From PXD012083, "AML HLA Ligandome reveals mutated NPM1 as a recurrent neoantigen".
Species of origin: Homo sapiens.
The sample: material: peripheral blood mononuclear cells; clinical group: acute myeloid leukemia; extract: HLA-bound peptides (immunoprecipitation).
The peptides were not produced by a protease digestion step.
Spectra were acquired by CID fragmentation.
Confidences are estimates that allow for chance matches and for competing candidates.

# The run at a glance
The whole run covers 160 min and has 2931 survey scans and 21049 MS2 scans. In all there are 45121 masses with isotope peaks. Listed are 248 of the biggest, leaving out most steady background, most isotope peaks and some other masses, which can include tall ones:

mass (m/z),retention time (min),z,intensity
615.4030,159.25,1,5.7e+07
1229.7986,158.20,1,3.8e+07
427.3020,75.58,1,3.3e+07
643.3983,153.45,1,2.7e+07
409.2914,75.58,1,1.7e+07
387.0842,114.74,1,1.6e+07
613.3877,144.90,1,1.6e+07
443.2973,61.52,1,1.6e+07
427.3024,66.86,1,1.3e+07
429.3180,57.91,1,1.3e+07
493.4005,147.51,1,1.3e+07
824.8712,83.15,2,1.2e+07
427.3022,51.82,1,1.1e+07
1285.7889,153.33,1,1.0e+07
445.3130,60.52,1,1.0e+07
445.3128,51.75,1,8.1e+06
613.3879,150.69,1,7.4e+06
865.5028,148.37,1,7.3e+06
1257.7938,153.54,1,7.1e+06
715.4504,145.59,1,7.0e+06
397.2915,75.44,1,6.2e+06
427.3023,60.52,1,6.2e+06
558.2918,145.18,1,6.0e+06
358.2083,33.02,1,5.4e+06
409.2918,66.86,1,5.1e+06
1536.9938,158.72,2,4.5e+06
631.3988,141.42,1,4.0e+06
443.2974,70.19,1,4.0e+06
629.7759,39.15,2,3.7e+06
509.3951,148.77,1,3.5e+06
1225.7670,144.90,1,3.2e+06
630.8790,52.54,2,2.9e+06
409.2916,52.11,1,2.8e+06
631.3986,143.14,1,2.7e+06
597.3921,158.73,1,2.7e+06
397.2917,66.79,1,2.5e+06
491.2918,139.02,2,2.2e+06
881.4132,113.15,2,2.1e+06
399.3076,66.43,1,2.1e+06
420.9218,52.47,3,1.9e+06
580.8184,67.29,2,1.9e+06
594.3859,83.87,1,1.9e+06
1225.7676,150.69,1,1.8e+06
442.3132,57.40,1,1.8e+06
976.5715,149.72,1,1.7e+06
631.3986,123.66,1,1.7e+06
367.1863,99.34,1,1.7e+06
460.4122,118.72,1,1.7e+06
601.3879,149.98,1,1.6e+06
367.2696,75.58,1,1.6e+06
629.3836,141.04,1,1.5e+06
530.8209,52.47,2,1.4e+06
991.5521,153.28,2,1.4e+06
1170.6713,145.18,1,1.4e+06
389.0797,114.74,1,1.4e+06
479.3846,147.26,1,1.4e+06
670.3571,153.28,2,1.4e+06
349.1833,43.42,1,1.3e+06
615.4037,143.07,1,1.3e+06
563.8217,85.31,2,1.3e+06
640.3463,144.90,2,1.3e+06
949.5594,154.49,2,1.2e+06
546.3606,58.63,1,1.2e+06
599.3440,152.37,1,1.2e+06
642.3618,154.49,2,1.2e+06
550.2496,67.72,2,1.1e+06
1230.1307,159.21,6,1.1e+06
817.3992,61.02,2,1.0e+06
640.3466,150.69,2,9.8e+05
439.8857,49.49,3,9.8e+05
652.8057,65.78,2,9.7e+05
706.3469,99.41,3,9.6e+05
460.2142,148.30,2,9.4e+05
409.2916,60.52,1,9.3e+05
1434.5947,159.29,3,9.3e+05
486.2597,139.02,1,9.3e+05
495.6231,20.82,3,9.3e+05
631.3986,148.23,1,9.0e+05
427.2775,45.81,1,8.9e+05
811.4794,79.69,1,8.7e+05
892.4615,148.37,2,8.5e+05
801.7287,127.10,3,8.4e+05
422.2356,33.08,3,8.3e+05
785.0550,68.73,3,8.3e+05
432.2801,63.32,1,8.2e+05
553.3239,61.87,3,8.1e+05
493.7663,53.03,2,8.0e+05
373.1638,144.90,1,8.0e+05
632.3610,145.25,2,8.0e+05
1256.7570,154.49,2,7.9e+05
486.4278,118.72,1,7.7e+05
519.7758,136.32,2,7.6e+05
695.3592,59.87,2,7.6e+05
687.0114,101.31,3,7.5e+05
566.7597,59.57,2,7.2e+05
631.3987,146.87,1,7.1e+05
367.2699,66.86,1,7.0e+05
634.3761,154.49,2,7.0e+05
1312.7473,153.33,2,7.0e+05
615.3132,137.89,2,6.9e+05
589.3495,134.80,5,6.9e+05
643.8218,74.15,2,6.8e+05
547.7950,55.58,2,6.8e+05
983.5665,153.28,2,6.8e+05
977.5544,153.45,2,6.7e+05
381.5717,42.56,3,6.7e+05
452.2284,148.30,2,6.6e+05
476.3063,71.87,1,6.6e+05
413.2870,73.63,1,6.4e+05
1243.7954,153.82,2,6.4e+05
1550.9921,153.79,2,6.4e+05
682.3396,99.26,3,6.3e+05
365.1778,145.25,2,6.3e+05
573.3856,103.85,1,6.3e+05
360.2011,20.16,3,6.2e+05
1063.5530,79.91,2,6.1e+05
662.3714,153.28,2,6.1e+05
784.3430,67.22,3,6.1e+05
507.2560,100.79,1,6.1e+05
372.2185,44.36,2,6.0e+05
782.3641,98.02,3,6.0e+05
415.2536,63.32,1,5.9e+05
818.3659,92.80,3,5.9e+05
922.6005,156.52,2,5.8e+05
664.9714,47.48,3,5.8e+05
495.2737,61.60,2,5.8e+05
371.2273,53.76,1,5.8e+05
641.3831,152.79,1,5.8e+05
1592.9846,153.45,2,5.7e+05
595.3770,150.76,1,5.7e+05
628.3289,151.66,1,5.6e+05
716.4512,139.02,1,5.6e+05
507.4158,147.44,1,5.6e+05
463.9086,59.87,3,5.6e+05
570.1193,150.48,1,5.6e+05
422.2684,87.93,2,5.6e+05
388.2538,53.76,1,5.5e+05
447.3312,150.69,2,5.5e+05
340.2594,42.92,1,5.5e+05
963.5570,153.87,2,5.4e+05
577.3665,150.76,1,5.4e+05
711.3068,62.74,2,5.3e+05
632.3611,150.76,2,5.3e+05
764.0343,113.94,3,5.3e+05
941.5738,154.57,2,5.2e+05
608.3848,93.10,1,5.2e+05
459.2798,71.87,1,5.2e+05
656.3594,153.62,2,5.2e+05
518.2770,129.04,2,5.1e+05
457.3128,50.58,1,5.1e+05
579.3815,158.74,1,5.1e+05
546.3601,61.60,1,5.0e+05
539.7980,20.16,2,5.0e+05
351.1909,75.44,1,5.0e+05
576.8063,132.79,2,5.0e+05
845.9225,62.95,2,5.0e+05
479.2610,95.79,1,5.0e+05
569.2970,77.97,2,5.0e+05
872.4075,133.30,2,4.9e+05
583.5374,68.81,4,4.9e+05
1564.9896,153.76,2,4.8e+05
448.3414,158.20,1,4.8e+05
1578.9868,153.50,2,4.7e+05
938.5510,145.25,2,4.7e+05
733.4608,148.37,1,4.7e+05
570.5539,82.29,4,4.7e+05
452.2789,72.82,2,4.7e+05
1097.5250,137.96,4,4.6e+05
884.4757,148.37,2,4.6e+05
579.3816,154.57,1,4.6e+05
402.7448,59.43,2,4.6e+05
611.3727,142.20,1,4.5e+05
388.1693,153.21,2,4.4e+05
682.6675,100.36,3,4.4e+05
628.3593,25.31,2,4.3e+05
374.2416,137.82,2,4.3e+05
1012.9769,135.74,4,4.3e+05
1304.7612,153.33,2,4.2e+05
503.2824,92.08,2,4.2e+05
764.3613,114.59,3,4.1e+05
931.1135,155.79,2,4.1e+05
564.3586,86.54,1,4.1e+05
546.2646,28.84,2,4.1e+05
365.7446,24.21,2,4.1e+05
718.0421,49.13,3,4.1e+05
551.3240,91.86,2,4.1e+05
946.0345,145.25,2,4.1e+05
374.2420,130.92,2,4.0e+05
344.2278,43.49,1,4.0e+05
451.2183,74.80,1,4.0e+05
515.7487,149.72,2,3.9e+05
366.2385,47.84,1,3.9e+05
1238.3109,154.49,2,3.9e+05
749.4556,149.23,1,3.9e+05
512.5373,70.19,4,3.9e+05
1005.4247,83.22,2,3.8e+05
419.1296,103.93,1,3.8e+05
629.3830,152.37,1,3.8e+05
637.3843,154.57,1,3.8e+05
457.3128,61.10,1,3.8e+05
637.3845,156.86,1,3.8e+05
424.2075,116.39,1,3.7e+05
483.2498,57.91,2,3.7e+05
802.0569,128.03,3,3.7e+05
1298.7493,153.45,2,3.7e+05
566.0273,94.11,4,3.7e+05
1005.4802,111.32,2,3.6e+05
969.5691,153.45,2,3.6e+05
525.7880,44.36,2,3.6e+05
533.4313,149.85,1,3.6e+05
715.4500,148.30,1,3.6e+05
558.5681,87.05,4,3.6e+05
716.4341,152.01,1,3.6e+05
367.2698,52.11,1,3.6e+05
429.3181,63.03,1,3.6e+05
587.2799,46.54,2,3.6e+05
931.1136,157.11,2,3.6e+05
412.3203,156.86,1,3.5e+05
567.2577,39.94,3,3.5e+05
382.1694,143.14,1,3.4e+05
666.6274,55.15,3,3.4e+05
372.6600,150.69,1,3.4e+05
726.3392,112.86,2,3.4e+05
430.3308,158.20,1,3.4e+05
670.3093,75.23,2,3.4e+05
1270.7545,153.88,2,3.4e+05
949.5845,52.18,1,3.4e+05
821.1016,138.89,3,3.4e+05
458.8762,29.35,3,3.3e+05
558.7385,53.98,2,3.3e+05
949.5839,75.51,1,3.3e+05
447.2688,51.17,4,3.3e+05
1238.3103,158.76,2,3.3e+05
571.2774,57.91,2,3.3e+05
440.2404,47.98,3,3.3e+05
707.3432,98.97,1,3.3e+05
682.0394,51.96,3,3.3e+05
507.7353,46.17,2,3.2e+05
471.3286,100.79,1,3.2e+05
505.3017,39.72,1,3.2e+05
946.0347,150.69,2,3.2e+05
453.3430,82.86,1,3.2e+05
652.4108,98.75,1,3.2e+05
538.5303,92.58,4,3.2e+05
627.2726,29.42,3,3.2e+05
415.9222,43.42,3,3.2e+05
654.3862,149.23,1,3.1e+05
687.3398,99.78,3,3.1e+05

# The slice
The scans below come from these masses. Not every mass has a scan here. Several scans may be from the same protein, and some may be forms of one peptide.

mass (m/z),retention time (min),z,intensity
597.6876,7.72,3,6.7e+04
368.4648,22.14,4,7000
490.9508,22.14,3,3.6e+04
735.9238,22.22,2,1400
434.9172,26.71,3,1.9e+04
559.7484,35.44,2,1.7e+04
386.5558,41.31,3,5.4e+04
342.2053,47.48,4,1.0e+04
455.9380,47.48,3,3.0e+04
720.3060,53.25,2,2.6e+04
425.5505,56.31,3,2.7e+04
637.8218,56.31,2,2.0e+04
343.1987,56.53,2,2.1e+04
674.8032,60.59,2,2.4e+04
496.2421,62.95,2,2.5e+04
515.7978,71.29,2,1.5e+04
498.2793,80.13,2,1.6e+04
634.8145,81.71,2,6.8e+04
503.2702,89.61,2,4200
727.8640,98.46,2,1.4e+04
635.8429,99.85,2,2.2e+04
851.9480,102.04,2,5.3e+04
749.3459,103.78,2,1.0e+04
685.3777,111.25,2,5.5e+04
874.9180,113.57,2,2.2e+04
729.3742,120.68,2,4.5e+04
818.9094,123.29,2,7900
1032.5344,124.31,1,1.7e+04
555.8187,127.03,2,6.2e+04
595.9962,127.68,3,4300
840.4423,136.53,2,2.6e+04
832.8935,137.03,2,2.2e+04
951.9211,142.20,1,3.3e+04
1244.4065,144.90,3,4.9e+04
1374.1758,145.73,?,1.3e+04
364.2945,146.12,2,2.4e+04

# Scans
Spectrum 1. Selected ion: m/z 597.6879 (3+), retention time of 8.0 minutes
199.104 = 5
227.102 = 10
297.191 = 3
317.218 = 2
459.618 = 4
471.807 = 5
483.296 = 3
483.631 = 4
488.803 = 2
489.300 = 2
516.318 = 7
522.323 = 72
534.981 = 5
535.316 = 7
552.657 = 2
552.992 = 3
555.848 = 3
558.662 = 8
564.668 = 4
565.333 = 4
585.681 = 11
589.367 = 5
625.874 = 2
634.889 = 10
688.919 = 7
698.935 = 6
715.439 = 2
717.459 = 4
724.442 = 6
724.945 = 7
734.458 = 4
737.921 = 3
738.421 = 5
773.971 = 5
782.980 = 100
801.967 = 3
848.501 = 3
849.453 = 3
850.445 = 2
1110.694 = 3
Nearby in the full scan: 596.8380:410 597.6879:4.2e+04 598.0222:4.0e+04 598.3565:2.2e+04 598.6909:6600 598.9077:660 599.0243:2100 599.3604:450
Assignments: y(16)++ at 782.980, y(16)+++ at 522.323, y(13)++ at 634.889, b(2) at 227.102, y(14)++ at 698.935, y(9)++ at 471.807, b(15)++ iso1 at 738.421, y(16)-H2O++ at 773.971, y(6) at 589.367, a(2) at 199.104, y(17)+++ at 565.333, y(15)++ at 734.458, y(7) at 717.459, b(15)++ at 737.921, b(9) at 849.453, b(16)++ at 801.967, internal PAK at 297.191, y(11) at 1110.694, y(11)++ at 555.848, y(3) at 317.218, y(13)-H2O++ at 625.874
Likeliest peptide: PEPAKSAPAPKKGSKKAV, probability 0.99
From: Histone H2B type 1-K (H2BC12, O60814) (or a close relative)

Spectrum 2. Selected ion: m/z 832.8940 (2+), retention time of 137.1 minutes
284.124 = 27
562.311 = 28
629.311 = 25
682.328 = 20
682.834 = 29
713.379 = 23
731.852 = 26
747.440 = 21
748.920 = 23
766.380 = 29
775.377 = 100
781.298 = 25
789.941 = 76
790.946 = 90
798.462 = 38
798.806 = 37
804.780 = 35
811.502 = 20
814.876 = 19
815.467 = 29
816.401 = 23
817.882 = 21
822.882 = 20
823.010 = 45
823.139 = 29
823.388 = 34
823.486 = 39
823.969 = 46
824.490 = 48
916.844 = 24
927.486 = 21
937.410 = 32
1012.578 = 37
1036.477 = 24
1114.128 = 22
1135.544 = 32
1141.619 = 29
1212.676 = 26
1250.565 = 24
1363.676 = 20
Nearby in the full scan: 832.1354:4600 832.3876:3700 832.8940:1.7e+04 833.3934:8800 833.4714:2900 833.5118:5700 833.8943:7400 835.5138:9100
Assignments: y(14)++ at 775.377, b(9) at 1012.578, y(10) at 1135.544, y(8) at 937.410, b(14)++ at 766.380, y(12)++ iso1 at 682.834, b(10) at 1141.619, b(10)-H2O++ at 562.311, b(3)-H2O at 284.124, b(11) at 1212.676, y(13)++ at 731.852, y(7) at 781.298, b(6) at 629.311, y(11) at 1250.565, y(9) at 1036.477, y(12) at 1363.676, y(12)++ at 682.328
Likeliest peptide: DSVLDVVRKEAESCD, probability 0.99
From: Tubulin beta chain (TUBB, P07437) (or a close relative)

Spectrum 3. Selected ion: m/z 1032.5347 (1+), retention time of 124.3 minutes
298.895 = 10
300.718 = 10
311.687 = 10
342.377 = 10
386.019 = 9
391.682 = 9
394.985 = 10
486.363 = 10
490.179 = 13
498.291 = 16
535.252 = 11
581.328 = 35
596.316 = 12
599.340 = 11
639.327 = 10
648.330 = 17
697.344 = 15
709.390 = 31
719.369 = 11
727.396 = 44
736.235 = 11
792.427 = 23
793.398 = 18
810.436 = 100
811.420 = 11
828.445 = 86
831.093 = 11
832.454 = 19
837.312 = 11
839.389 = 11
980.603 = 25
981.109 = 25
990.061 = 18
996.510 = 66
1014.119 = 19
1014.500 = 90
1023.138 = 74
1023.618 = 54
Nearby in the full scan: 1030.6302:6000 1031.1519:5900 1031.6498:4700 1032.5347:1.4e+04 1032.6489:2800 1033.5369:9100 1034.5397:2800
Assignments: b(8)-H2O at 810.436, b(8) at 828.445, b(7) at 727.396, b(6)-H2O at 581.328, b(7)-H2O at 709.390, y(7) at 832.454, y(5) at 648.330, b(5) at 498.291, b(6) at 599.340, y(4) at 535.252, y(6) at 719.369, b(8)-NH3 at 811.420
Likeliest peptide: EALALTQTW, probability 0.99
From: HLA class I histocompatibility antigen, alpha chain E (HLA-E, P13747)

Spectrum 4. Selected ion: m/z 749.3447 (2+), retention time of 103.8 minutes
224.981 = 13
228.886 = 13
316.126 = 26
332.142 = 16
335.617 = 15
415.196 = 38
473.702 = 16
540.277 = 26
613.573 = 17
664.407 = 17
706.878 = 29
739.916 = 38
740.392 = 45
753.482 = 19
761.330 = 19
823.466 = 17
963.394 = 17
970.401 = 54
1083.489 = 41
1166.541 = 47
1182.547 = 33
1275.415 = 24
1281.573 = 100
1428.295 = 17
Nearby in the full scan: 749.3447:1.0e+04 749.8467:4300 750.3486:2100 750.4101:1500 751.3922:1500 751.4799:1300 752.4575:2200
Assignments: b(11) at 1281.573, y(9) at 970.401, b(10) at 1166.541, y(10) at 1083.489, b(3) at 415.196, y(11) at 1182.547, b(2) at 316.126, y(3) at 332.142
Likeliest peptide: WEVISDEHGIDPT, probability 0.90
From: Tubulin beta chain (TUBB, P07437) (or a close relative)

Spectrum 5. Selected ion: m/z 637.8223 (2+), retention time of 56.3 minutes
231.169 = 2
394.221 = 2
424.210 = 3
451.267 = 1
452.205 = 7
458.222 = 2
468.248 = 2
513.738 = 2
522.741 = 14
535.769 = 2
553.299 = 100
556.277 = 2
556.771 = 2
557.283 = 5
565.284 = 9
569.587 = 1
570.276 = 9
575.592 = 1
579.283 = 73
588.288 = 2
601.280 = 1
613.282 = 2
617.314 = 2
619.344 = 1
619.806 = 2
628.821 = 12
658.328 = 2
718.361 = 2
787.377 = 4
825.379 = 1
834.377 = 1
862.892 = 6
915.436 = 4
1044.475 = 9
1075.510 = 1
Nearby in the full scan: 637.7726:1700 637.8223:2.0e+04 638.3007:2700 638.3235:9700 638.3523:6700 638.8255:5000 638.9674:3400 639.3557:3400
Assignments: b(11)++ at 579.283, b(10)++ at 522.741, p-H2O++ at 628.821, b(11)-H2O++ at 570.276, b(10) at 1044.475, b(5) at 557.283, b(7) at 787.377, b(9) at 915.436, y(2) at 231.169, y(7) at 718.361, b(4) at 394.221, b(10)-H2O++ at 513.738, b(9)++ at 458.222, y(6) at 617.314, b(6) at 658.328, y(10) at 1075.510
Likeliest peptide: AKGHYTEGAELV, probability 0.99
From: Tubulin beta chain (TUBB, P07437) (or a close relative)

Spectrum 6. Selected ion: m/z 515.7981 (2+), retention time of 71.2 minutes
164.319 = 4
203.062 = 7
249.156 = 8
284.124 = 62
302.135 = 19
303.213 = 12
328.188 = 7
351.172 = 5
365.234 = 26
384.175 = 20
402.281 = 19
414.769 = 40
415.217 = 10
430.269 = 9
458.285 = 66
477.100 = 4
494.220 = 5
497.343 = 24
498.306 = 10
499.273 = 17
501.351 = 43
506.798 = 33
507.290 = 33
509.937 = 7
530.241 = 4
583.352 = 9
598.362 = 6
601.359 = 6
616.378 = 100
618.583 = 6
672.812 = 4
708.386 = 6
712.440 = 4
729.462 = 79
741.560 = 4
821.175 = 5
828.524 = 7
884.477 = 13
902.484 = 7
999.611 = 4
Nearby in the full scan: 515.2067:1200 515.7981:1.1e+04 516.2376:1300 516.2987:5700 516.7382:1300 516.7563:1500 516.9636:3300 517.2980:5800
Relative to scan 2, the neutral mass is about 634.19 Da lighter. Shifted by that mass, divided by the ion's charge: that scan's y(8) to 303.213 (y(2) here), y(9) to 402.281 (y(3) here), y(10) to 501.351 (y(4) here), y(11) to 616.378 (y(5) here), y(12)++ to 365.234 (y(6)++ here).
Assignments: y(5) at 616.378, y(6) at 729.462, y(8)++ at 458.285, b(3)-H2O at 284.124, y(4) at 501.351, y(7)++ at 414.769, p-NH3++ at 507.290, p-H2O++ at 506.798, y(6)++ at 365.234, y(3) at 402.281, b(3) at 302.135, b(8) at 884.477, y(2) at 303.213, b(4) at 415.217, y(7) at 828.524, internal VLD at 328.188, y(5)-H2O at 598.362, y(6)-NH3 at 712.440, b(5) at 530.241
Likeliest peptide: DSVLDVVRK, probability 0.99
From: Tubulin beta chain (TUBB, P07437) (or a close relative)

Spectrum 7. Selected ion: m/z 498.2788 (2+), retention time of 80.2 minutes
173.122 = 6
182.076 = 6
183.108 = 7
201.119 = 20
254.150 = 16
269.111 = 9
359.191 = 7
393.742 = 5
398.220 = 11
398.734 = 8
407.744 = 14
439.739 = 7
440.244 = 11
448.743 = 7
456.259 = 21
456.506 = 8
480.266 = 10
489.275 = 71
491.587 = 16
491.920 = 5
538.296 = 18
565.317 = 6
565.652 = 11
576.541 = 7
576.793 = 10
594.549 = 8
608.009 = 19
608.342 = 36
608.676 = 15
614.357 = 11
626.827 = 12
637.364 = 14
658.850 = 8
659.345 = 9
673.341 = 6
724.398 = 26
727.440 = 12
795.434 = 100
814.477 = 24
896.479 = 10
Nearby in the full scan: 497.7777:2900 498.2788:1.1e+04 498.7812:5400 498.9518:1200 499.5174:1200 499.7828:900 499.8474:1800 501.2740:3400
Assignments: y(7) at 795.434, p-H2O++ at 489.275, y(6) at 724.398, b(8) at 814.477, y(4) at 538.296, b(3)-H2O at 254.150, y(5) at 637.364, b(8)++ at 407.744, b(7) at 727.440, b(6) at 614.357, b(5)-H2O at 440.244, y(7)++ at 398.220, y(8) at 896.479, y(2) at 269.111, b(8)-H2O++ at 398.734, b(4) at 359.191, y(8)-H2O++ at 439.739, y(8)++ at 448.743
Likeliest peptide: VTASVRLSY, probability 0.99
From: von Willebrand factor (VWF, P04275)

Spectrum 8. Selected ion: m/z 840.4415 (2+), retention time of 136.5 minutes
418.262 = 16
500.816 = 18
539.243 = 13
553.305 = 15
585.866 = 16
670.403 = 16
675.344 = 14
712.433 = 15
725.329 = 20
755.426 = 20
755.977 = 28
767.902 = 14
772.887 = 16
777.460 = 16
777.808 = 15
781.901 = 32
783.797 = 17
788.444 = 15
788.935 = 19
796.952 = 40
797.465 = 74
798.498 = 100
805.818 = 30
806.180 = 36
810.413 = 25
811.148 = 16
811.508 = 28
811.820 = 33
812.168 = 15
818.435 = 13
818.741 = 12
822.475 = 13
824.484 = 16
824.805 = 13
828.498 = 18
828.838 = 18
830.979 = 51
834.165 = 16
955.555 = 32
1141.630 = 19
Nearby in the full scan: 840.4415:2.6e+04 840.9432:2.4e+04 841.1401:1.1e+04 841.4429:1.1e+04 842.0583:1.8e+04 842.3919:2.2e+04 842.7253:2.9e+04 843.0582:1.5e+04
Assignments: b(13)++ at 781.901, y(9) at 955.555, b(5) at 725.329, y(10) at 1141.630, y(4) at 418.262, b(13)-H2O++ at 772.887, b(4) at 539.243
Likeliest peptide: YFVEWIPNNVKTAV, probability 0.90
From: Tubulin beta chain (TUBB, P07437) (or a close relative)

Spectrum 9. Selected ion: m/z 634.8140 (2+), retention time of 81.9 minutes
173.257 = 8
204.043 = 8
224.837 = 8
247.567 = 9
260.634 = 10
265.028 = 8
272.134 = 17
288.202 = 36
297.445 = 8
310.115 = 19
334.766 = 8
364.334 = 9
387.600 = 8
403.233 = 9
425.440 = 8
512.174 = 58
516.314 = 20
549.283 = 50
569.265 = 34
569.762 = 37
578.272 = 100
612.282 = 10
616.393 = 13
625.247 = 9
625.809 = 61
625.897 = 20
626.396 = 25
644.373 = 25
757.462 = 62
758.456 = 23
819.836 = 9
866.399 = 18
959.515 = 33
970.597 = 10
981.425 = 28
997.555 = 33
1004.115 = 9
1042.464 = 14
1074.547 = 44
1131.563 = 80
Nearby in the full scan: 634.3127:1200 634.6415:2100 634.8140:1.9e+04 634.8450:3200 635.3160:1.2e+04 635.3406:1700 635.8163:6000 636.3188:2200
Assignments: y(10) at 1131.563, y(6) at 757.462, p-H2O++ at 625.809, b(5) at 512.174, y(9) at 1074.547, b(10)++ iso1 at 569.762, y(2) at 288.202, b(10)++ at 569.265, y(8) at 959.515, b(9) at 981.425, y(5) at 644.373, y(4) at 516.314, b(3) at 310.115, b(8) at 866.399, internal DR at 272.134, y(3) at 403.233
Likeliest peptide: HGDSDLQLDRI, probability 0.99
From: Tubulin beta chain (TUBB, P07437)

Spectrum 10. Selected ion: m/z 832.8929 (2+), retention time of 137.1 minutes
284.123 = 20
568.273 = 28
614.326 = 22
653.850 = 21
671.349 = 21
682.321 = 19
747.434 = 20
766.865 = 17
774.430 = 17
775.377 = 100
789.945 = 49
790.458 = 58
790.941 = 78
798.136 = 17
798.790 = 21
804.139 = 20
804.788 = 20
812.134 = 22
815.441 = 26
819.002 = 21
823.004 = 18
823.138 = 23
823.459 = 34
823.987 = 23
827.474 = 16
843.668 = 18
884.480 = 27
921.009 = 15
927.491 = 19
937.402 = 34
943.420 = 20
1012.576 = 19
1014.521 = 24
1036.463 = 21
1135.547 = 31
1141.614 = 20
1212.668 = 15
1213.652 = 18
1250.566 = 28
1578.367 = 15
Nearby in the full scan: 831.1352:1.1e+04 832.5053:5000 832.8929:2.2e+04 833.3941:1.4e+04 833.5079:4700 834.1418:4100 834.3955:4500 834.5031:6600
The same precursor as scan 2 and at about the same time. Recurring here: that scan's b(10), b(11), y(8), y(9), y(10), y(11), y(12)++ and y(14)++.
Assignments: y(14)++ at 775.377, y(8) at 937.402, y(10) at 1135.547, y(10)++ at 568.273, y(11) at 1250.566, b(8) at 884.480, b(12)++ at 671.349, y(9) at 1036.463, b(3)-H2O at 284.123, b(10) at 1141.614, y(12)++ at 682.321, b(9) at 1012.576, y(14)-NH3++ at 766.865, b(11) at 1212.668
Likeliest peptide: DSVLDVVRKEAESCD, probability 0.99
From: Tubulin beta chain (TUBB, P07437) (or a close relative)

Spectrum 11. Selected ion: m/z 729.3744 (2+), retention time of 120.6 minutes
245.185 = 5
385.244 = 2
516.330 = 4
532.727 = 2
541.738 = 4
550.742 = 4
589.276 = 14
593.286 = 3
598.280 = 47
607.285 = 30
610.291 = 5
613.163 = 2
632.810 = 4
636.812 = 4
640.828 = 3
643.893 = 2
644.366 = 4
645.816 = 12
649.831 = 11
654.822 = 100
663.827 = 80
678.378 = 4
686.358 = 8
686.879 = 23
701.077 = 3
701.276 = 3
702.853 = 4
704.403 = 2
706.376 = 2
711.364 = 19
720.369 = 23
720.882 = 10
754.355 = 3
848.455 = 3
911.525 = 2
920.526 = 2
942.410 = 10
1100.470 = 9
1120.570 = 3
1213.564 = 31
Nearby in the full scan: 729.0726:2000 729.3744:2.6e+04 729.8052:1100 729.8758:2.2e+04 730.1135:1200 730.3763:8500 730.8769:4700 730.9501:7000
Assignments: b(15)-H2O++ at 654.822, b(15)++ at 663.827, b(14)-H2O++ at 598.280, b(14) at 1213.564, b(14)++ at 607.285, p-H2O++ at 720.369, b(11) at 942.410, b(13) at 1100.470, b(7) at 610.291, y(2) at 245.185, b(13)++ at 550.742, b(13)-H2O++ at 541.738, y(5) at 516.330, y(9) at 848.455, y(13) at 1120.570, b(9) at 754.355, internal GTLL at 385.244, y(7) at 704.403
Likeliest peptide: HSLGGGTGSGMGTLLI, probability 0.45; HSLGGGTGSGMGTLLL, probability 0.45
The sequence fits with Ile and with Leu.
From: Tubulin beta chain (TUBB, P07437) (or a close relative)

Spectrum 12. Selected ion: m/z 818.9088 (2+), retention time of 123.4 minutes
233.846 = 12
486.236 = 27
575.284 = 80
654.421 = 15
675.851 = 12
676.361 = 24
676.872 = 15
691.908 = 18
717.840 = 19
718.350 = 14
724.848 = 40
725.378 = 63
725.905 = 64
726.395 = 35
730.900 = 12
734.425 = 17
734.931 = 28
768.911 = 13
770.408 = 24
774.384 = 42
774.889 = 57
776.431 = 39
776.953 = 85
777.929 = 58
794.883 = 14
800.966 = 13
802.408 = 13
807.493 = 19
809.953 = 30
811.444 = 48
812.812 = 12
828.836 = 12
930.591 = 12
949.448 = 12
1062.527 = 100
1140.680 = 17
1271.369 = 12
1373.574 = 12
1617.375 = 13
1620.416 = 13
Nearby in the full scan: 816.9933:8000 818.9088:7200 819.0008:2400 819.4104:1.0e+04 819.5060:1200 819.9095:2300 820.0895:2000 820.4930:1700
Assignments: nothing assigned
Likeliest peptide: no reliable match

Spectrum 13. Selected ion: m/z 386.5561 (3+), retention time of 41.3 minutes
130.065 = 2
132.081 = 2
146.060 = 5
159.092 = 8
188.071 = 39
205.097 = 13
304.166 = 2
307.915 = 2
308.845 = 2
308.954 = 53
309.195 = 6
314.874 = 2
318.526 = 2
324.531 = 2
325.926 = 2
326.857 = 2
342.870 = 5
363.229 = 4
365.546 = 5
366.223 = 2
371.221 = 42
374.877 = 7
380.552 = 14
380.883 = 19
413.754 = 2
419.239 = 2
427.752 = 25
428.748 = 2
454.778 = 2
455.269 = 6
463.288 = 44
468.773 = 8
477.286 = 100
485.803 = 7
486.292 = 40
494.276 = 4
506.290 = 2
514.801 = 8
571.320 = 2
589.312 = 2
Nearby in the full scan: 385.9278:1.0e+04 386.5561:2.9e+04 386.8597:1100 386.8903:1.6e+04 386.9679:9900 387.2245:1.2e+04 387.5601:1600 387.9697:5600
Assignments: b(8)++ at 477.286, b(7)++ at 427.752, p-NH3+++ at 380.883, p-H2O+++ at 380.552, y(1) at 205.097, W immonium at 159.092, b(8)-NH3++ at 468.773, y(7)++ at 494.276, b(6)++ at 363.229, b(7)-NH3++ at 419.239, y(2) at 304.166, y(4) at 589.312
Likeliest peptide: GLRNKREVW, probability 0.99
From: Small ribosomal subunit protein uS4 (RPS9, P46781)

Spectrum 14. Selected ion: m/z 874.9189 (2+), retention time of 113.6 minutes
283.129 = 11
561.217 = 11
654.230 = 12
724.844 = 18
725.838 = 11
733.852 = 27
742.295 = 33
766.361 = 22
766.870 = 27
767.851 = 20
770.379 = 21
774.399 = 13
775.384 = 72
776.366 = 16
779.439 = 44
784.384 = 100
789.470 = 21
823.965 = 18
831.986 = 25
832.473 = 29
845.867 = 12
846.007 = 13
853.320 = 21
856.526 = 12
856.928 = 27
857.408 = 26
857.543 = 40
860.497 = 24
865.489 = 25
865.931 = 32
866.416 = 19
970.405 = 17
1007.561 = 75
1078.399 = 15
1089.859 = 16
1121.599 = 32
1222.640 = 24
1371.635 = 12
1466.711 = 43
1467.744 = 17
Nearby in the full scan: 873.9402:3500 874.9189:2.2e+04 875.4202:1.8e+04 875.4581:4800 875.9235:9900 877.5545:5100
Assignments: b(14)++ at 784.384, b(9) at 1007.561, b(14)-H2O++ at 775.384, b(7) at 779.439, b(13) at 1466.711, y(6) at 742.295, p-H2O++ at 865.931, b(10) at 1121.599, b(13)++ at 733.852, b(11) at 1222.640, b(8)-H2O at 860.497, y(7)-H2O at 853.320, y(13)++ at 767.851, p-NH3++ at 866.416, b(13)-H2O++ at 724.844, y(8) at 970.405, y(2) at 283.129
Likeliest peptide: TLSVHQLVENTDETY, probability 0.99
From: Tubulin beta chain (TUBB, P07437) (or a close relative)

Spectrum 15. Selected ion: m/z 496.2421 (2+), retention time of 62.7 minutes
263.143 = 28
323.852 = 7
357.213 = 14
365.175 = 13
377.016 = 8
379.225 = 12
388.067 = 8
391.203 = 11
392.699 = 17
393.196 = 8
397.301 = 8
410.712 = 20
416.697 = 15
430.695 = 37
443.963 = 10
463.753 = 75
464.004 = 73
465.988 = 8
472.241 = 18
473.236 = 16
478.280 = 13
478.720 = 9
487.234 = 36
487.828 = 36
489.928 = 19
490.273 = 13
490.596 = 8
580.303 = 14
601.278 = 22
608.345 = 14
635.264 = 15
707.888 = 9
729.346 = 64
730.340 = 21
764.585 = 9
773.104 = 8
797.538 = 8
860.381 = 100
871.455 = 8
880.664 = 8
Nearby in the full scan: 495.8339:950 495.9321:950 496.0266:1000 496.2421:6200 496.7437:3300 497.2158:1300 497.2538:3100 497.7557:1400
Assignments: b(7) at 860.381, b(6) at 729.346, b(7)++ at 430.695, p-H2O++ at 487.234, y(2) at 263.143, b(5) at 601.278, b(4) at 472.241, y(5) at 635.264, b(3) at 357.213, b(6)++ at 365.175, y(3) at 391.203
Likeliest peptide: KEVDEQML, probability 0.95
From: Tubulin beta chain (TUBB, P07437) (or a close relative)

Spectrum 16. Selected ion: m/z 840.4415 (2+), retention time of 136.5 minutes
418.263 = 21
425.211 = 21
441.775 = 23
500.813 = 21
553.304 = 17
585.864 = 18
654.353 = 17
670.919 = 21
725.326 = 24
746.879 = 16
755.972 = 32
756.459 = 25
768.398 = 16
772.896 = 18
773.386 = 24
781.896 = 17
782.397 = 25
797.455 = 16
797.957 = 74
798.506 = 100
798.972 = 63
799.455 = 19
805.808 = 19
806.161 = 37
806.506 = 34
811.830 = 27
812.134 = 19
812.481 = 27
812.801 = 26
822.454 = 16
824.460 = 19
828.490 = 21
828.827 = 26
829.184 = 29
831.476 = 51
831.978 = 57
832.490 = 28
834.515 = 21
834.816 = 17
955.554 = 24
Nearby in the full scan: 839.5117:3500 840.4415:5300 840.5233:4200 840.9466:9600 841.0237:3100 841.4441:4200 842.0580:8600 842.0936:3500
The same precursor as scan 8 and at about the same time. Recurring here: scan 8's b(5), b(13)++, y(4) and y(9).
Assignments: b(13)++ iso1 at 782.397, b(13)-NH3++ at 773.386, b(5) at 725.326, y(9) at 955.554, y(4) at 418.263, y(8)-H2O at 824.460, b(13)-H2O++ at 772.896, b(13)++ at 781.896
Likeliest peptide: YFVEWIPNNVKTAV, probability 0.60
From: Tubulin beta chain (TUBB, P07437) (or a close relative), if the peptide is right

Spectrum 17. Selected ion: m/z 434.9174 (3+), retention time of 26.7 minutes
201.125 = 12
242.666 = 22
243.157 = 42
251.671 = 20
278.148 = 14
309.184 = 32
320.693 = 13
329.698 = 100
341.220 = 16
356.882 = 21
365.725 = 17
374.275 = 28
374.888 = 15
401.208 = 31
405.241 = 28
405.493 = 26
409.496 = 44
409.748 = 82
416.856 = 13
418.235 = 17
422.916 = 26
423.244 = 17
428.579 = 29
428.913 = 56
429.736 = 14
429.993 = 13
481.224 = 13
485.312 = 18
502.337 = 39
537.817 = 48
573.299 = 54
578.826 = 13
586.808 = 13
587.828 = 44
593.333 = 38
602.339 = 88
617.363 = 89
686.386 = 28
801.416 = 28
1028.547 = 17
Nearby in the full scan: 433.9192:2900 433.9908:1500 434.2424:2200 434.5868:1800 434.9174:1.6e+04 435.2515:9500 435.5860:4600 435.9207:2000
Assignments: y(5) at 617.363, y(10)++ at 602.339, p-H2O+++ at 428.913, b(5) at 573.299, y(9)++ at 537.817, y(4)-NH3++ at 243.157, y(4) at 502.337, y(10)-H2O++ at 593.333, y(5)++ at 309.184, b(7)++ at 401.208, b(6) at 686.386, b(7) at 801.416, y(3) at 374.275, y(4)++ at 251.671, y(4)-NH3 at 485.312, y(6)++ at 365.725, b(9) at 1028.547, b(5)-H2O++ at 278.148, b(10)++ at 578.826, a(2) at 201.125
Likeliest peptide: VERSTLDQVKK, probability 0.99
From: Zinc finger matrin-type protein 2 (ZMAT2, Q96NC0)

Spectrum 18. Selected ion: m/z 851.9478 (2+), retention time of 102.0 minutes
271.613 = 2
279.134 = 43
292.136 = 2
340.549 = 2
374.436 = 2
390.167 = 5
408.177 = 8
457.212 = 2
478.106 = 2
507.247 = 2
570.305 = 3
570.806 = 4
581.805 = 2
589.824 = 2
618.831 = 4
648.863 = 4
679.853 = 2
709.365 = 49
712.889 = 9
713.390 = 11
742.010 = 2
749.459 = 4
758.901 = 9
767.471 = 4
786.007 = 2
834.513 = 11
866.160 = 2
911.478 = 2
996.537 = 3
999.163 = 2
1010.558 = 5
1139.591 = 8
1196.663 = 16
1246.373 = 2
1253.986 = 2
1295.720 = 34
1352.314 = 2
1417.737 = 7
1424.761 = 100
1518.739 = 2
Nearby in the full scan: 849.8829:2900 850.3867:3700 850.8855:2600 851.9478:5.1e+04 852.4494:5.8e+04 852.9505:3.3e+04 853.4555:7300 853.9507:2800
Assignments: b(14) at 1424.761, y(13)++ at 709.365, y(2) at 279.134, b(13) at 1295.720, b(12) at 1196.663, b(14)++ iso1 at 713.390, y(14)++ at 758.901, b(14)++ at 712.889, y(3) at 408.177, y(13) at 1417.737, y(3)-H2O at 390.167, b(10) at 996.537, y(4) at 507.247, b(12)-H2O++ at 589.824
Likeliest peptide: SVVPSPKVSDTVVEPY, probability 0.90
From: Tubulin beta chain (TUBB, P07437) (or a close relative)

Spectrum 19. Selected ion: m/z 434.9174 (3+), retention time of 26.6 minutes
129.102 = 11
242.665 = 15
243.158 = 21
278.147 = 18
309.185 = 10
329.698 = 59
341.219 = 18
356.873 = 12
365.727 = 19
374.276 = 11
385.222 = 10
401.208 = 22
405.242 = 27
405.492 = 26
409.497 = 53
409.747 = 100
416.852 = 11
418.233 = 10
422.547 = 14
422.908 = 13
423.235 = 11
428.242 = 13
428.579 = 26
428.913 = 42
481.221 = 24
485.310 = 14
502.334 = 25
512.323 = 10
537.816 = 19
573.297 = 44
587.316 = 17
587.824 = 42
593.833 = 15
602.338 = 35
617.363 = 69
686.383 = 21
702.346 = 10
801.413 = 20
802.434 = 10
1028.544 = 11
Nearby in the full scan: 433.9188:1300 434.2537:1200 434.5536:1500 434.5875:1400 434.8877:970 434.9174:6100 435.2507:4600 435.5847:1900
Same precursor as scan 17 and at about the same time. The peaks in common include that scan's b(9), y(3), y(4), y(5), y(5)++, y(6)++, y(9)++ and y(10)++.
Assignments: y(5) at 617.363, b(5) at 573.297, p-H2O+++ at 428.913, y(10)++ at 602.338, y(4) at 502.334, b(7)++ at 401.208, b(6) at 686.383, y(4)-NH3++ at 243.158, b(7) at 801.413, y(9)++ at 537.816, y(6)++ at 365.727, b(5)-H2O++ at 278.147, y(10)-NH3++ at 593.833, y(4)-NH3 at 485.310, b(9) at 1028.544, y(1)-H2O at 129.102, y(3) at 374.276, b(3) at 385.222, y(5)++ at 309.185
Likeliest peptide: VERSTLDQVKK, probability 0.99
From: Zinc finger matrin-type protein 2 (ZMAT2, Q96NC0)

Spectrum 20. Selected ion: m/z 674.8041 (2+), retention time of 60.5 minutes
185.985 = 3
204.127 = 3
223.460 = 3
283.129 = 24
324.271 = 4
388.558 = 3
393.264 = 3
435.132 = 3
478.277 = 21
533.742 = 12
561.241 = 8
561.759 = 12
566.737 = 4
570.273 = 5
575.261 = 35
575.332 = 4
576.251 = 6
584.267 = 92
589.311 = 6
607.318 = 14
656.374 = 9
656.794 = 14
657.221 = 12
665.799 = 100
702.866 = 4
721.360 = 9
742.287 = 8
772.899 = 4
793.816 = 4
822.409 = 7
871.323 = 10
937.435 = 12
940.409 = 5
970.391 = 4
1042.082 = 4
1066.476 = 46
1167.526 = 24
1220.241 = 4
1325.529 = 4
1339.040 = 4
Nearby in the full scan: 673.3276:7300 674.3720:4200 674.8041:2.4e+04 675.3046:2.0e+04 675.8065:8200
Compared with scan 14, the neutral mass is about 400.23 Da lighter. Shared peaks include scan 14's y(2), y(6) and y(8). Shifted by that mass, divided by the ion's charge: that scan's b(9) to 607.318 (b(5) here), b(10) to 721.360 (b(6) here), b(11) to 822.409 (b(7) here), b(13) to 1066.476 (b(9) here), b(13)++ to 533.742 (b(9)++ here).
Assignments: p-H2O++ at 665.799, b(10)++ at 584.267, b(9) at 1066.476, b(10)-H2O++ at 575.261, y(2) at 283.129, b(10) at 1167.526, b(4) at 478.277, b(5) at 607.318, b(9)++ at 533.742, b(8) at 937.435, y(7) at 871.323, b(6) at 721.360, y(6) at 742.287, b(7) at 822.409, b(5)-H2O at 589.311, y(8) at 970.391
Likeliest peptide: HQLVENTDETY, probability 0.99
From: Tubulin beta chain (TUBB, P07437) (or a close relative)

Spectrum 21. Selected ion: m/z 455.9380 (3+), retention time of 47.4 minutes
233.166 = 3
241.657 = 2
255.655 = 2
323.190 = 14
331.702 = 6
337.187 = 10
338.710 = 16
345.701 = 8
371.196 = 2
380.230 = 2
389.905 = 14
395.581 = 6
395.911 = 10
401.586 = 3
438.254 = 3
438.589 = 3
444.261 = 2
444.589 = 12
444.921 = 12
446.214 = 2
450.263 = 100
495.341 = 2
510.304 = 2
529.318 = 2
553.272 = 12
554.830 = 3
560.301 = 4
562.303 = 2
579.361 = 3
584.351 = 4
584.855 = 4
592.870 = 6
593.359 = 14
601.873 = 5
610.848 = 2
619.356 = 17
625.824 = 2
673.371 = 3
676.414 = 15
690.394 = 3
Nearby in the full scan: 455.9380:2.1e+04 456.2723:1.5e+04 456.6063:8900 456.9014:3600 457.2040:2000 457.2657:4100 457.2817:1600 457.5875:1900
Assignments: p-NH3+++ at 450.263, y(9)++ at 619.356, y(5)++ at 338.710, y(5) at 676.414, b(5)-NH3++ at 337.187, b(5)++ at 345.701, b(9)++ at 592.870, b(9)-NH3++ iso1 at 584.855, b(9)-NH3++ at 584.351, y(4) at 579.361, y(8)++ at 554.830, b(5) at 690.394, b(5)-NH3 at 673.371, b(4)-NH3++ at 255.655, internal ERLY at 562.303, b(4)-NH3 at 510.304, y(9)-NH3++ at 610.848, internal PLRK at 495.341
Likeliest peptide: KERLYPLRKY, probability 0.99
From: Large ribosomal subunit protein uL29 (RPL35, P42766)

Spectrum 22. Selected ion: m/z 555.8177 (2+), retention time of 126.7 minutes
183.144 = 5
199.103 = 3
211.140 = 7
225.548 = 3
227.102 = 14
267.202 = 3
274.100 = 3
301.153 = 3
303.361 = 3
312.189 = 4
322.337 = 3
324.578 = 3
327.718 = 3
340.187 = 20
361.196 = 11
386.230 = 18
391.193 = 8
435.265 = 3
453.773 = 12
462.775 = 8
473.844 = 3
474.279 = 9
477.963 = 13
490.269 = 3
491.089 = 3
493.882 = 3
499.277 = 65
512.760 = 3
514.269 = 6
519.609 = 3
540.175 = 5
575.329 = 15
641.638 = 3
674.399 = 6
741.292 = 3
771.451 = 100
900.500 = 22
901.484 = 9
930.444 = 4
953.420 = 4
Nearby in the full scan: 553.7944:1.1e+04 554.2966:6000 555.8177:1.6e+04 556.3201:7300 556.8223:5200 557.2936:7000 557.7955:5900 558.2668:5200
Assignments: y(6) at 771.451, y(8)++ at 499.277, y(7) at 900.500, b(3) at 340.187, y(6)++ at 386.230, y(4) at 575.329, internal PE at 227.102, b(8)++ at 453.773, y(2) at 361.196, y(3) at 474.279, b(2) at 211.140, y(5) at 674.399, a(3) at 312.189, y(8)-H2O++ at 490.269
Likeliest peptide: LPEPVTLRW, probability 0.99
From: HLA class I histocompatibility antigen, alpha chain E (HLA-E, P13747)

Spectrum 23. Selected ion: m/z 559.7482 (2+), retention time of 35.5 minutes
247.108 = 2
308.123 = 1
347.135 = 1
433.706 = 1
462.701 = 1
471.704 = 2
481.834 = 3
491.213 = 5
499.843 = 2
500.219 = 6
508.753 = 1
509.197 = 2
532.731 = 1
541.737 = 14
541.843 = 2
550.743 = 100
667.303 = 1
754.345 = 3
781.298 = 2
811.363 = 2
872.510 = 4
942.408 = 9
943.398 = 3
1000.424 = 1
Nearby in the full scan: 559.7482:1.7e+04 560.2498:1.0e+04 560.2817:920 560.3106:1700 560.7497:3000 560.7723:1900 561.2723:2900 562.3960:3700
Assignments: p-H2O++ at 550.743, b(11) at 942.408, b(12)++ at 500.219, b(12)-H2O++ at 491.213, b(9) at 754.345, b(10) at 811.363, y(6) at 509.197, b(11)++ at 471.704, y(10) at 781.298, y(4)-H2O at 347.135, b(8) at 667.303, y(3) at 308.123, b(11)-H2O++ at 462.701
Likeliest peptide: HSLGGGTGSGMGT, probability 0.99
From: Tubulin beta chain (TUBB, P07437) (or a close relative)

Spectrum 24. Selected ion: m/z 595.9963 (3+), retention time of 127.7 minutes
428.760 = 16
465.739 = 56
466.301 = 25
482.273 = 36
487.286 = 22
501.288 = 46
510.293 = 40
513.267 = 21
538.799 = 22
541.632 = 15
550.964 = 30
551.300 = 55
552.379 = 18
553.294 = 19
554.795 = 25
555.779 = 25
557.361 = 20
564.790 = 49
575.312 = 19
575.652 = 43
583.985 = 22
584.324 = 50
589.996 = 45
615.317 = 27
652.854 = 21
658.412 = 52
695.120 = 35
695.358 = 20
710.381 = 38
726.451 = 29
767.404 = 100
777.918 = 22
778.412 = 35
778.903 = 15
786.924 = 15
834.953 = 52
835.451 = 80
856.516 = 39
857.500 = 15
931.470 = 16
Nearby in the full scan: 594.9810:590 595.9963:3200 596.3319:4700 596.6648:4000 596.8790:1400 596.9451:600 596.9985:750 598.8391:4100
Assignments: y(7) at 767.404, b(15)++ iso1 at 835.451, y(8)++ at 465.739, b(15)++ at 834.953, b(6) at 658.412, y(10)++ at 564.790, b(9)-H2O++ at 501.288, p-H2O+++ at 589.996, b(9)++ at 510.293, b(8) at 856.516, y(6) at 710.381, y(4) at 482.273, b(14)++ at 778.412, y(11)++ at 615.317, y(10)-H2O++ at 555.779, y(14)-NH3++ at 777.918, b(10)++ at 538.799, b(12)++ at 652.854, b(5) at 557.361, b(8)++ at 428.760
Likeliest peptide: TLKLTTPTYGDLNHLV, probability 0.99
From: Tubulin beta chain (TUBB, P07437) (or a close relative)

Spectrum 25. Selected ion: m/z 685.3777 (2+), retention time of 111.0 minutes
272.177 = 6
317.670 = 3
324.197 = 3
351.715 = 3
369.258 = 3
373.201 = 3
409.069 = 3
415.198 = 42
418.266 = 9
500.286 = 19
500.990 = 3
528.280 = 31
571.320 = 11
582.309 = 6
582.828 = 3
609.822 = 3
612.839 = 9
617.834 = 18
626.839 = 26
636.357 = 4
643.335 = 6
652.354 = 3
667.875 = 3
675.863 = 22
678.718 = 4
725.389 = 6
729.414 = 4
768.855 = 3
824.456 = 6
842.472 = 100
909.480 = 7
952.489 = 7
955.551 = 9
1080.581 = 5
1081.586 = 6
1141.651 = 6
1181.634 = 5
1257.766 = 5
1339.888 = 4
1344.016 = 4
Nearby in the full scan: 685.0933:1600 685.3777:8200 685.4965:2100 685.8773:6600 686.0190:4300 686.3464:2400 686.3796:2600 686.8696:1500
Against scan 8, this peptide measures about 310.13 Da lighter. Recurring here: that scan's y(4) and y(9). Moved by the same mass, divided by the ion's charge: that scan's b(5) to 415.198 (b(3) here), b(13)++ to 626.839 (b(11)++ here).
Assignments: y(8) at 842.472, b(3) at 415.198, b(4) at 528.280, b(11)++ at 626.839, a(4) at 500.286, b(11)-H2O++ at 617.834, y(10)++ at 571.320, y(4) at 418.266, y(9) at 955.551, b(8) at 952.489, b(10)-H2O++ at 582.309, b(9) iso1 at 1081.586, y(8)-H2O at 824.456, b(9) at 1080.581, b(10) at 1181.634
Likeliest peptide: VEWIPNNVKTAV, probability 0.99
From: Tubulin beta chain (TUBB, P07437) (or a close relative)

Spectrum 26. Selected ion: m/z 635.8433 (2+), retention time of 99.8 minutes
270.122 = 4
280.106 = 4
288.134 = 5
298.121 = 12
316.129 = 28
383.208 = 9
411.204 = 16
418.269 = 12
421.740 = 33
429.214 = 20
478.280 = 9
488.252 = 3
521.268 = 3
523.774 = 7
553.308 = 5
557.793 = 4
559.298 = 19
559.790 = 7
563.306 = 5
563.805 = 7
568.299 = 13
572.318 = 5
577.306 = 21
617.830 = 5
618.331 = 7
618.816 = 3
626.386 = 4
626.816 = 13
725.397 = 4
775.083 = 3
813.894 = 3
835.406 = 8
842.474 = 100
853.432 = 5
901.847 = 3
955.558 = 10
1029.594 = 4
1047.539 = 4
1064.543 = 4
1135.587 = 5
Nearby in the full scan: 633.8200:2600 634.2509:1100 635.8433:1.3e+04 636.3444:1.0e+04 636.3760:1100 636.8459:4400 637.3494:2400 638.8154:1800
Relative to scan 25, the neutral mass is about 99.07 Da lighter. Shared peaks include that scan's y(4), y(8) and y(9). Shifted by that mass, divided by the ion's charge: scan 25's b(3) to 316.129 (b(2) here), b(4) to 429.214 (b(3) here), b(11)++ to 577.306 (b(10)++ here).
Assignments: y(8) at 842.474, y(8)++ at 421.740, b(2) at 316.129, b(10)++ at 577.306, b(3) at 429.214, b(3)-H2O at 411.204, b(10)-H2O++ at 568.299, y(4) at 418.269, b(2)-H2O at 298.121, y(9) at 955.558, y(9)++ at 478.280, b(7)-H2O at 835.406, a(2) at 288.134, b(10)-H2O at 1135.587, internal PNNVK at 553.308
Likeliest peptide: EWIPNNVKTAV, probability 0.90
From: Tubulin beta chain (TUBB, P07437) (or a close relative)

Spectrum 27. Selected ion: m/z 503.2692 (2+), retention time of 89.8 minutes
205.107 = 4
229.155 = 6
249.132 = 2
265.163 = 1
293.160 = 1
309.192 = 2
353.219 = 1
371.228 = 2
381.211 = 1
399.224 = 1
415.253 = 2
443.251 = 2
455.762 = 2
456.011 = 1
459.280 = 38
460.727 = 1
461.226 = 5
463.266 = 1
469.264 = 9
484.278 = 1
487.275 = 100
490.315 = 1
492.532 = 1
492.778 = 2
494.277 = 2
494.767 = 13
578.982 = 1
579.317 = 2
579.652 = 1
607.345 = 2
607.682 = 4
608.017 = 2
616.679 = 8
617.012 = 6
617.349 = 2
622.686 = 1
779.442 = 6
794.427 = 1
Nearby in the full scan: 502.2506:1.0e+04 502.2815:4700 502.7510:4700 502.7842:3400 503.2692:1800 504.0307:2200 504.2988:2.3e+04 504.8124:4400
Assignments: nothing assigned
Likeliest peptide: unidentified

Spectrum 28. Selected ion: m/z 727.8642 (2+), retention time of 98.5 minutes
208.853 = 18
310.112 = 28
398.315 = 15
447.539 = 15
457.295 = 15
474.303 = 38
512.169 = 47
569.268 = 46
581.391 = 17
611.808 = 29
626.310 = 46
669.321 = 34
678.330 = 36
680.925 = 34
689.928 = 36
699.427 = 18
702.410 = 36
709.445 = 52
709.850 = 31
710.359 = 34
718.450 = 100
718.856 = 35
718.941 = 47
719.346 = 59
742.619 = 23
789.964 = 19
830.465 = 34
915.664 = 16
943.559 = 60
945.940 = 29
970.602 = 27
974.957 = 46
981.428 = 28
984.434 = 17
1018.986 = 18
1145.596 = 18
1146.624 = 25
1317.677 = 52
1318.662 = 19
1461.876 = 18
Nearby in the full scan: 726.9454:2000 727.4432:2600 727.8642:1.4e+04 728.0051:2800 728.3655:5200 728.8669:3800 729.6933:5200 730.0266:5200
Against scan 9, the neutral mass is about 186.10 Da heavier. Recurring here: that scan's b(3), b(5), b(9) and b(10)++. Shifted by that mass: scan 9's y(2) to 474.303 (y(4) here), y(4) to 702.410 (y(6) here), y(5) to 830.465 (y(7) here), y(6) to 943.559 (y(8) here), y(8) to 1145.596 (y(10) here).
Assignments: y(8) at 943.559, p-NH3++ at 719.346, y(12) at 1317.677, b(5) at 512.169, b(10)++ at 569.268, y(4) at 474.303, y(6) at 702.410, p-H2O++ at 718.856, y(7) at 830.465, b(12)++ at 669.321, b(9) at 981.428, b(3) at 310.112, y(10) at 1145.596
Likeliest peptide: HGDSDLQLDRISV, probability 0.99
From: Tubulin beta chain (TUBB, P07437)

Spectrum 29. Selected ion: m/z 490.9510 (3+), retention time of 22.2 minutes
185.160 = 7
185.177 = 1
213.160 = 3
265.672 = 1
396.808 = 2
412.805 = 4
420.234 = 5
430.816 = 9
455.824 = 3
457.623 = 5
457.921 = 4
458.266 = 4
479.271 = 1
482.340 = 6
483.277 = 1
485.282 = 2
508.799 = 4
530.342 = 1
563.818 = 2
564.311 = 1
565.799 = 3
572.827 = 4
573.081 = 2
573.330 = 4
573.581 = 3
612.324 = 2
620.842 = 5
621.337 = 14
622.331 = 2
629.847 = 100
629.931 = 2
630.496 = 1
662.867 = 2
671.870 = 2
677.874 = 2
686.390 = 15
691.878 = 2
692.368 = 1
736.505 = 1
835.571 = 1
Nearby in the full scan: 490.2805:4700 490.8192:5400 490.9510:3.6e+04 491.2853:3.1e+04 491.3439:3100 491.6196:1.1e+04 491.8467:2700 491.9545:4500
Assignments: y(10)++ at 629.847, y(11)++ at 686.390, y(10)-NH3++ at 621.337, y(10)-H2O++ at 620.842, y(10)+++ at 420.234, y(9)++ iso1 at 573.330, y(8)++ at 508.799, y(9)++ at 572.827, b(2) at 213.160, b(11)++ at 662.867, p-NH3+++ at 485.282, y(11)-NH3++ at 677.874, y(9)-H2O++ at 563.818, y(4)++ at 265.672, y(4) at 530.342, y(9)-NH3++ at 564.311
Likeliest peptide: VINQTQKENLRK, probability 0.99
From: Large ribosomal subunit protein uL29 (RPL35, P42766)

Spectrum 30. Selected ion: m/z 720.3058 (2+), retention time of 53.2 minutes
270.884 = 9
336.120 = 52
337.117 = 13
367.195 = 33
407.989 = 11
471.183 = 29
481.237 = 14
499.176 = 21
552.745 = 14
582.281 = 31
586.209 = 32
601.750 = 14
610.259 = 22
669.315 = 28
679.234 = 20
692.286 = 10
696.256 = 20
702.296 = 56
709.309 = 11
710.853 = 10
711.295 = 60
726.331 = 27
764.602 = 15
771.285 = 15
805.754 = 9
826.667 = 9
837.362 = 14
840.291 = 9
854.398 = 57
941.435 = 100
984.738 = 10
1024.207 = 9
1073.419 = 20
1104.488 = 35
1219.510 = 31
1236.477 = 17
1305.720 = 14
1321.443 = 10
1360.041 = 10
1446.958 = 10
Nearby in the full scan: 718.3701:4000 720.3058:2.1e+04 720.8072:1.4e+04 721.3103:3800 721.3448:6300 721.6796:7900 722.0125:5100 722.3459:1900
Assignments: y(9) at 941.435, p-H2O++ at 711.295, y(8) at 854.398, b(3) at 336.120, y(10) at 1104.488, y(3) at 367.195, b(5) at 586.209, y(5) at 582.281, y(11) at 1219.510, a(4) at 471.183, y(6) at 669.315, y(7) at 726.331, y(11)++ at 610.259, b(4) at 499.176, b(6)-H2O at 696.256, b(10) at 1073.419, b(11) at 1236.477, b(7) at 771.285, y(4) at 481.237, y(11)-NH3++ at 601.750, y(10)++ at 552.745, y(8)-NH3 at 837.362, y(7)-NH3 at 709.309
Likeliest peptide: GYDYSQGSTNYGK, probability 0.99
From: Heterogeneous nuclear ribonucleoprotein A/B (HNRNPAB, Q99729)

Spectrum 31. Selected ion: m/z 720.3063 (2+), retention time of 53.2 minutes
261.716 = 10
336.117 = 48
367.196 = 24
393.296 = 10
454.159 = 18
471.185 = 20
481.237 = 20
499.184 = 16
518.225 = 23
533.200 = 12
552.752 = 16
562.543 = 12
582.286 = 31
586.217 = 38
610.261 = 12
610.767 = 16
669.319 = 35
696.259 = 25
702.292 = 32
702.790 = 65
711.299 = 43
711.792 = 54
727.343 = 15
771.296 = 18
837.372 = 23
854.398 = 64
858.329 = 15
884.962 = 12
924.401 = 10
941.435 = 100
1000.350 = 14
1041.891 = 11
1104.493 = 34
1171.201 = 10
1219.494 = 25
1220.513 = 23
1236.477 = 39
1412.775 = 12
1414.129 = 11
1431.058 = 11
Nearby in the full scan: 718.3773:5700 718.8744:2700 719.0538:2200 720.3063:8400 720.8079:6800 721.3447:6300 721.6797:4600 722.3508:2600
The same precursor as scan 30 and at about the same time. The peaks in common include that scan's y(4), y(5), y(6), y(8), y(9), y(10), y(10)++ and y(11)++.
Assignments: y(9) at 941.435, y(8) at 854.398, p-NH3++ at 711.792, b(3) at 336.117, p-H2O++ at 711.299, b(11) at 1236.477, b(5) at 586.217, y(6) at 669.319, y(10) at 1104.493, y(5) at 582.286, b(6)-H2O at 696.259, y(3) at 367.196, y(8)-NH3 at 837.372, y(4) at 481.237, a(4) at 471.185, b(7) at 771.296, y(10)++ at 552.752, y(11)++ iso1 at 610.767, b(4) at 499.184, b(8) at 858.329, y(11)++ at 610.261, y(9)-NH3 at 924.401
Likeliest peptide: GYDYSQGSTNYGK, probability 0.99
From: Heterogeneous nuclear ribonucleoprotein A/B (HNRNPAB, Q99729)

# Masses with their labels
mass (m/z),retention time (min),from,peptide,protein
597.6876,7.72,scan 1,PEPAKSAPAPKKGSKKAV,H2BC12 (or a close relative)
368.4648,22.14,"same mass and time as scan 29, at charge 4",VINQTQKENLRK,RPL35
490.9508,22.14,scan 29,VINQTQKENLRK,RPL35
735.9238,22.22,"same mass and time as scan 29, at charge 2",VINQTQKENLRK,RPL35
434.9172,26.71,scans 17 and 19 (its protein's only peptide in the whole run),VERSTLDQVKK,ZMAT2 (rests on one peptide)
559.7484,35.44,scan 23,HSLGGGTGSGMGT,TUBB (or a close relative)
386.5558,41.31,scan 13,GLRNKREVW,RPS9
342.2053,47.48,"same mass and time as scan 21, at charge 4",KERLYPLRKY,RPL35
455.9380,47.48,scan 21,KERLYPLRKY,RPL35
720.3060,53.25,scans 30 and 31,GYDYSQGSTNYGK,HNRNPAB
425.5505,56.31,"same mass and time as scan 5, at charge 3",AKGHYTEGAELV,TUBB (or a close relative)
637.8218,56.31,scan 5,AKGHYTEGAELV,TUBB (or a close relative)
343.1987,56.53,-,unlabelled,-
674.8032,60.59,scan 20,HQLVENTDETY,TUBB (or a close relative)
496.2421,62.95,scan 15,KEVDEQML,TUBB (or a close relative)
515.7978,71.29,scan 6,DSVLDVVRK,TUBB (or a close relative)
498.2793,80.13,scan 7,VTASVRLSY,VWF
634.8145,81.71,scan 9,HGDSDLQLDRI,TUBB
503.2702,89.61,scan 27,unlabelled,-
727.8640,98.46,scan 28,HGDSDLQLDRISV,TUBB
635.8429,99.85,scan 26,EWIPNNVKTAV,TUBB (or a close relative)
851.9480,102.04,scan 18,SVVPSPKVSDTVVEPY,TUBB (or a close relative)
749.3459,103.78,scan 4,WEVISDEHGIDPT,TUBB (or a close relative)
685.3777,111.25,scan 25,VEWIPNNVKTAV,TUBB (or a close relative)
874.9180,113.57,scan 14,TLSVHQLVENTDETY,TUBB (or a close relative)
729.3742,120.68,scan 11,HSLGGGTGSGMGTLLI (I or L uncertain),TUBB (or a close relative)
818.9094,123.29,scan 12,unlabelled,-
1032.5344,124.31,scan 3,EALALTQTW,HLA-E
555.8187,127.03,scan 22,LPEPVTLRW,HLA-E
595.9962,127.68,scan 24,TLKLTTPTYGDLNHLV,TUBB (or a close relative)
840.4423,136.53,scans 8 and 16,YFVEWIPNNVKTAV,TUBB (or a close relative)
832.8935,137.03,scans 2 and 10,DSVLDVVRKEAESCD,TUBB (or a close relative)
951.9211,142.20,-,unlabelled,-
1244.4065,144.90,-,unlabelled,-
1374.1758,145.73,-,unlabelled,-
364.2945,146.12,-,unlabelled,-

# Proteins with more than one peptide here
- Scans 2, 4, 5, 6, 8, 9, 10, 11, 14, 15, 18, 20, 23, 24, 25, 26 and 28: 16 peptides of Tubulin beta chain (TUBB, P07437). These scans cover residues 21-33, 37-49, 102-128, 137-152, 168-183, 186-200, 214-229, 324-331 and 340-353 of its 444 residues. 14 of the peptides could also come from a close relative. Scan 16 may belong here too.
- Scans 3 and 22: 2 peptides of HLA class I histocompatibility antigen, alpha chain E (HLA-E, P13747). These scans cover residues 12-20 and 287-295 of its 358 residues.
- Scans 21 and 29: 2 peptides of Large ribosomal subunit protein uL29 (RPL35, P42766). These scans cover residues 60-71 and 110-119 of its 123 residues.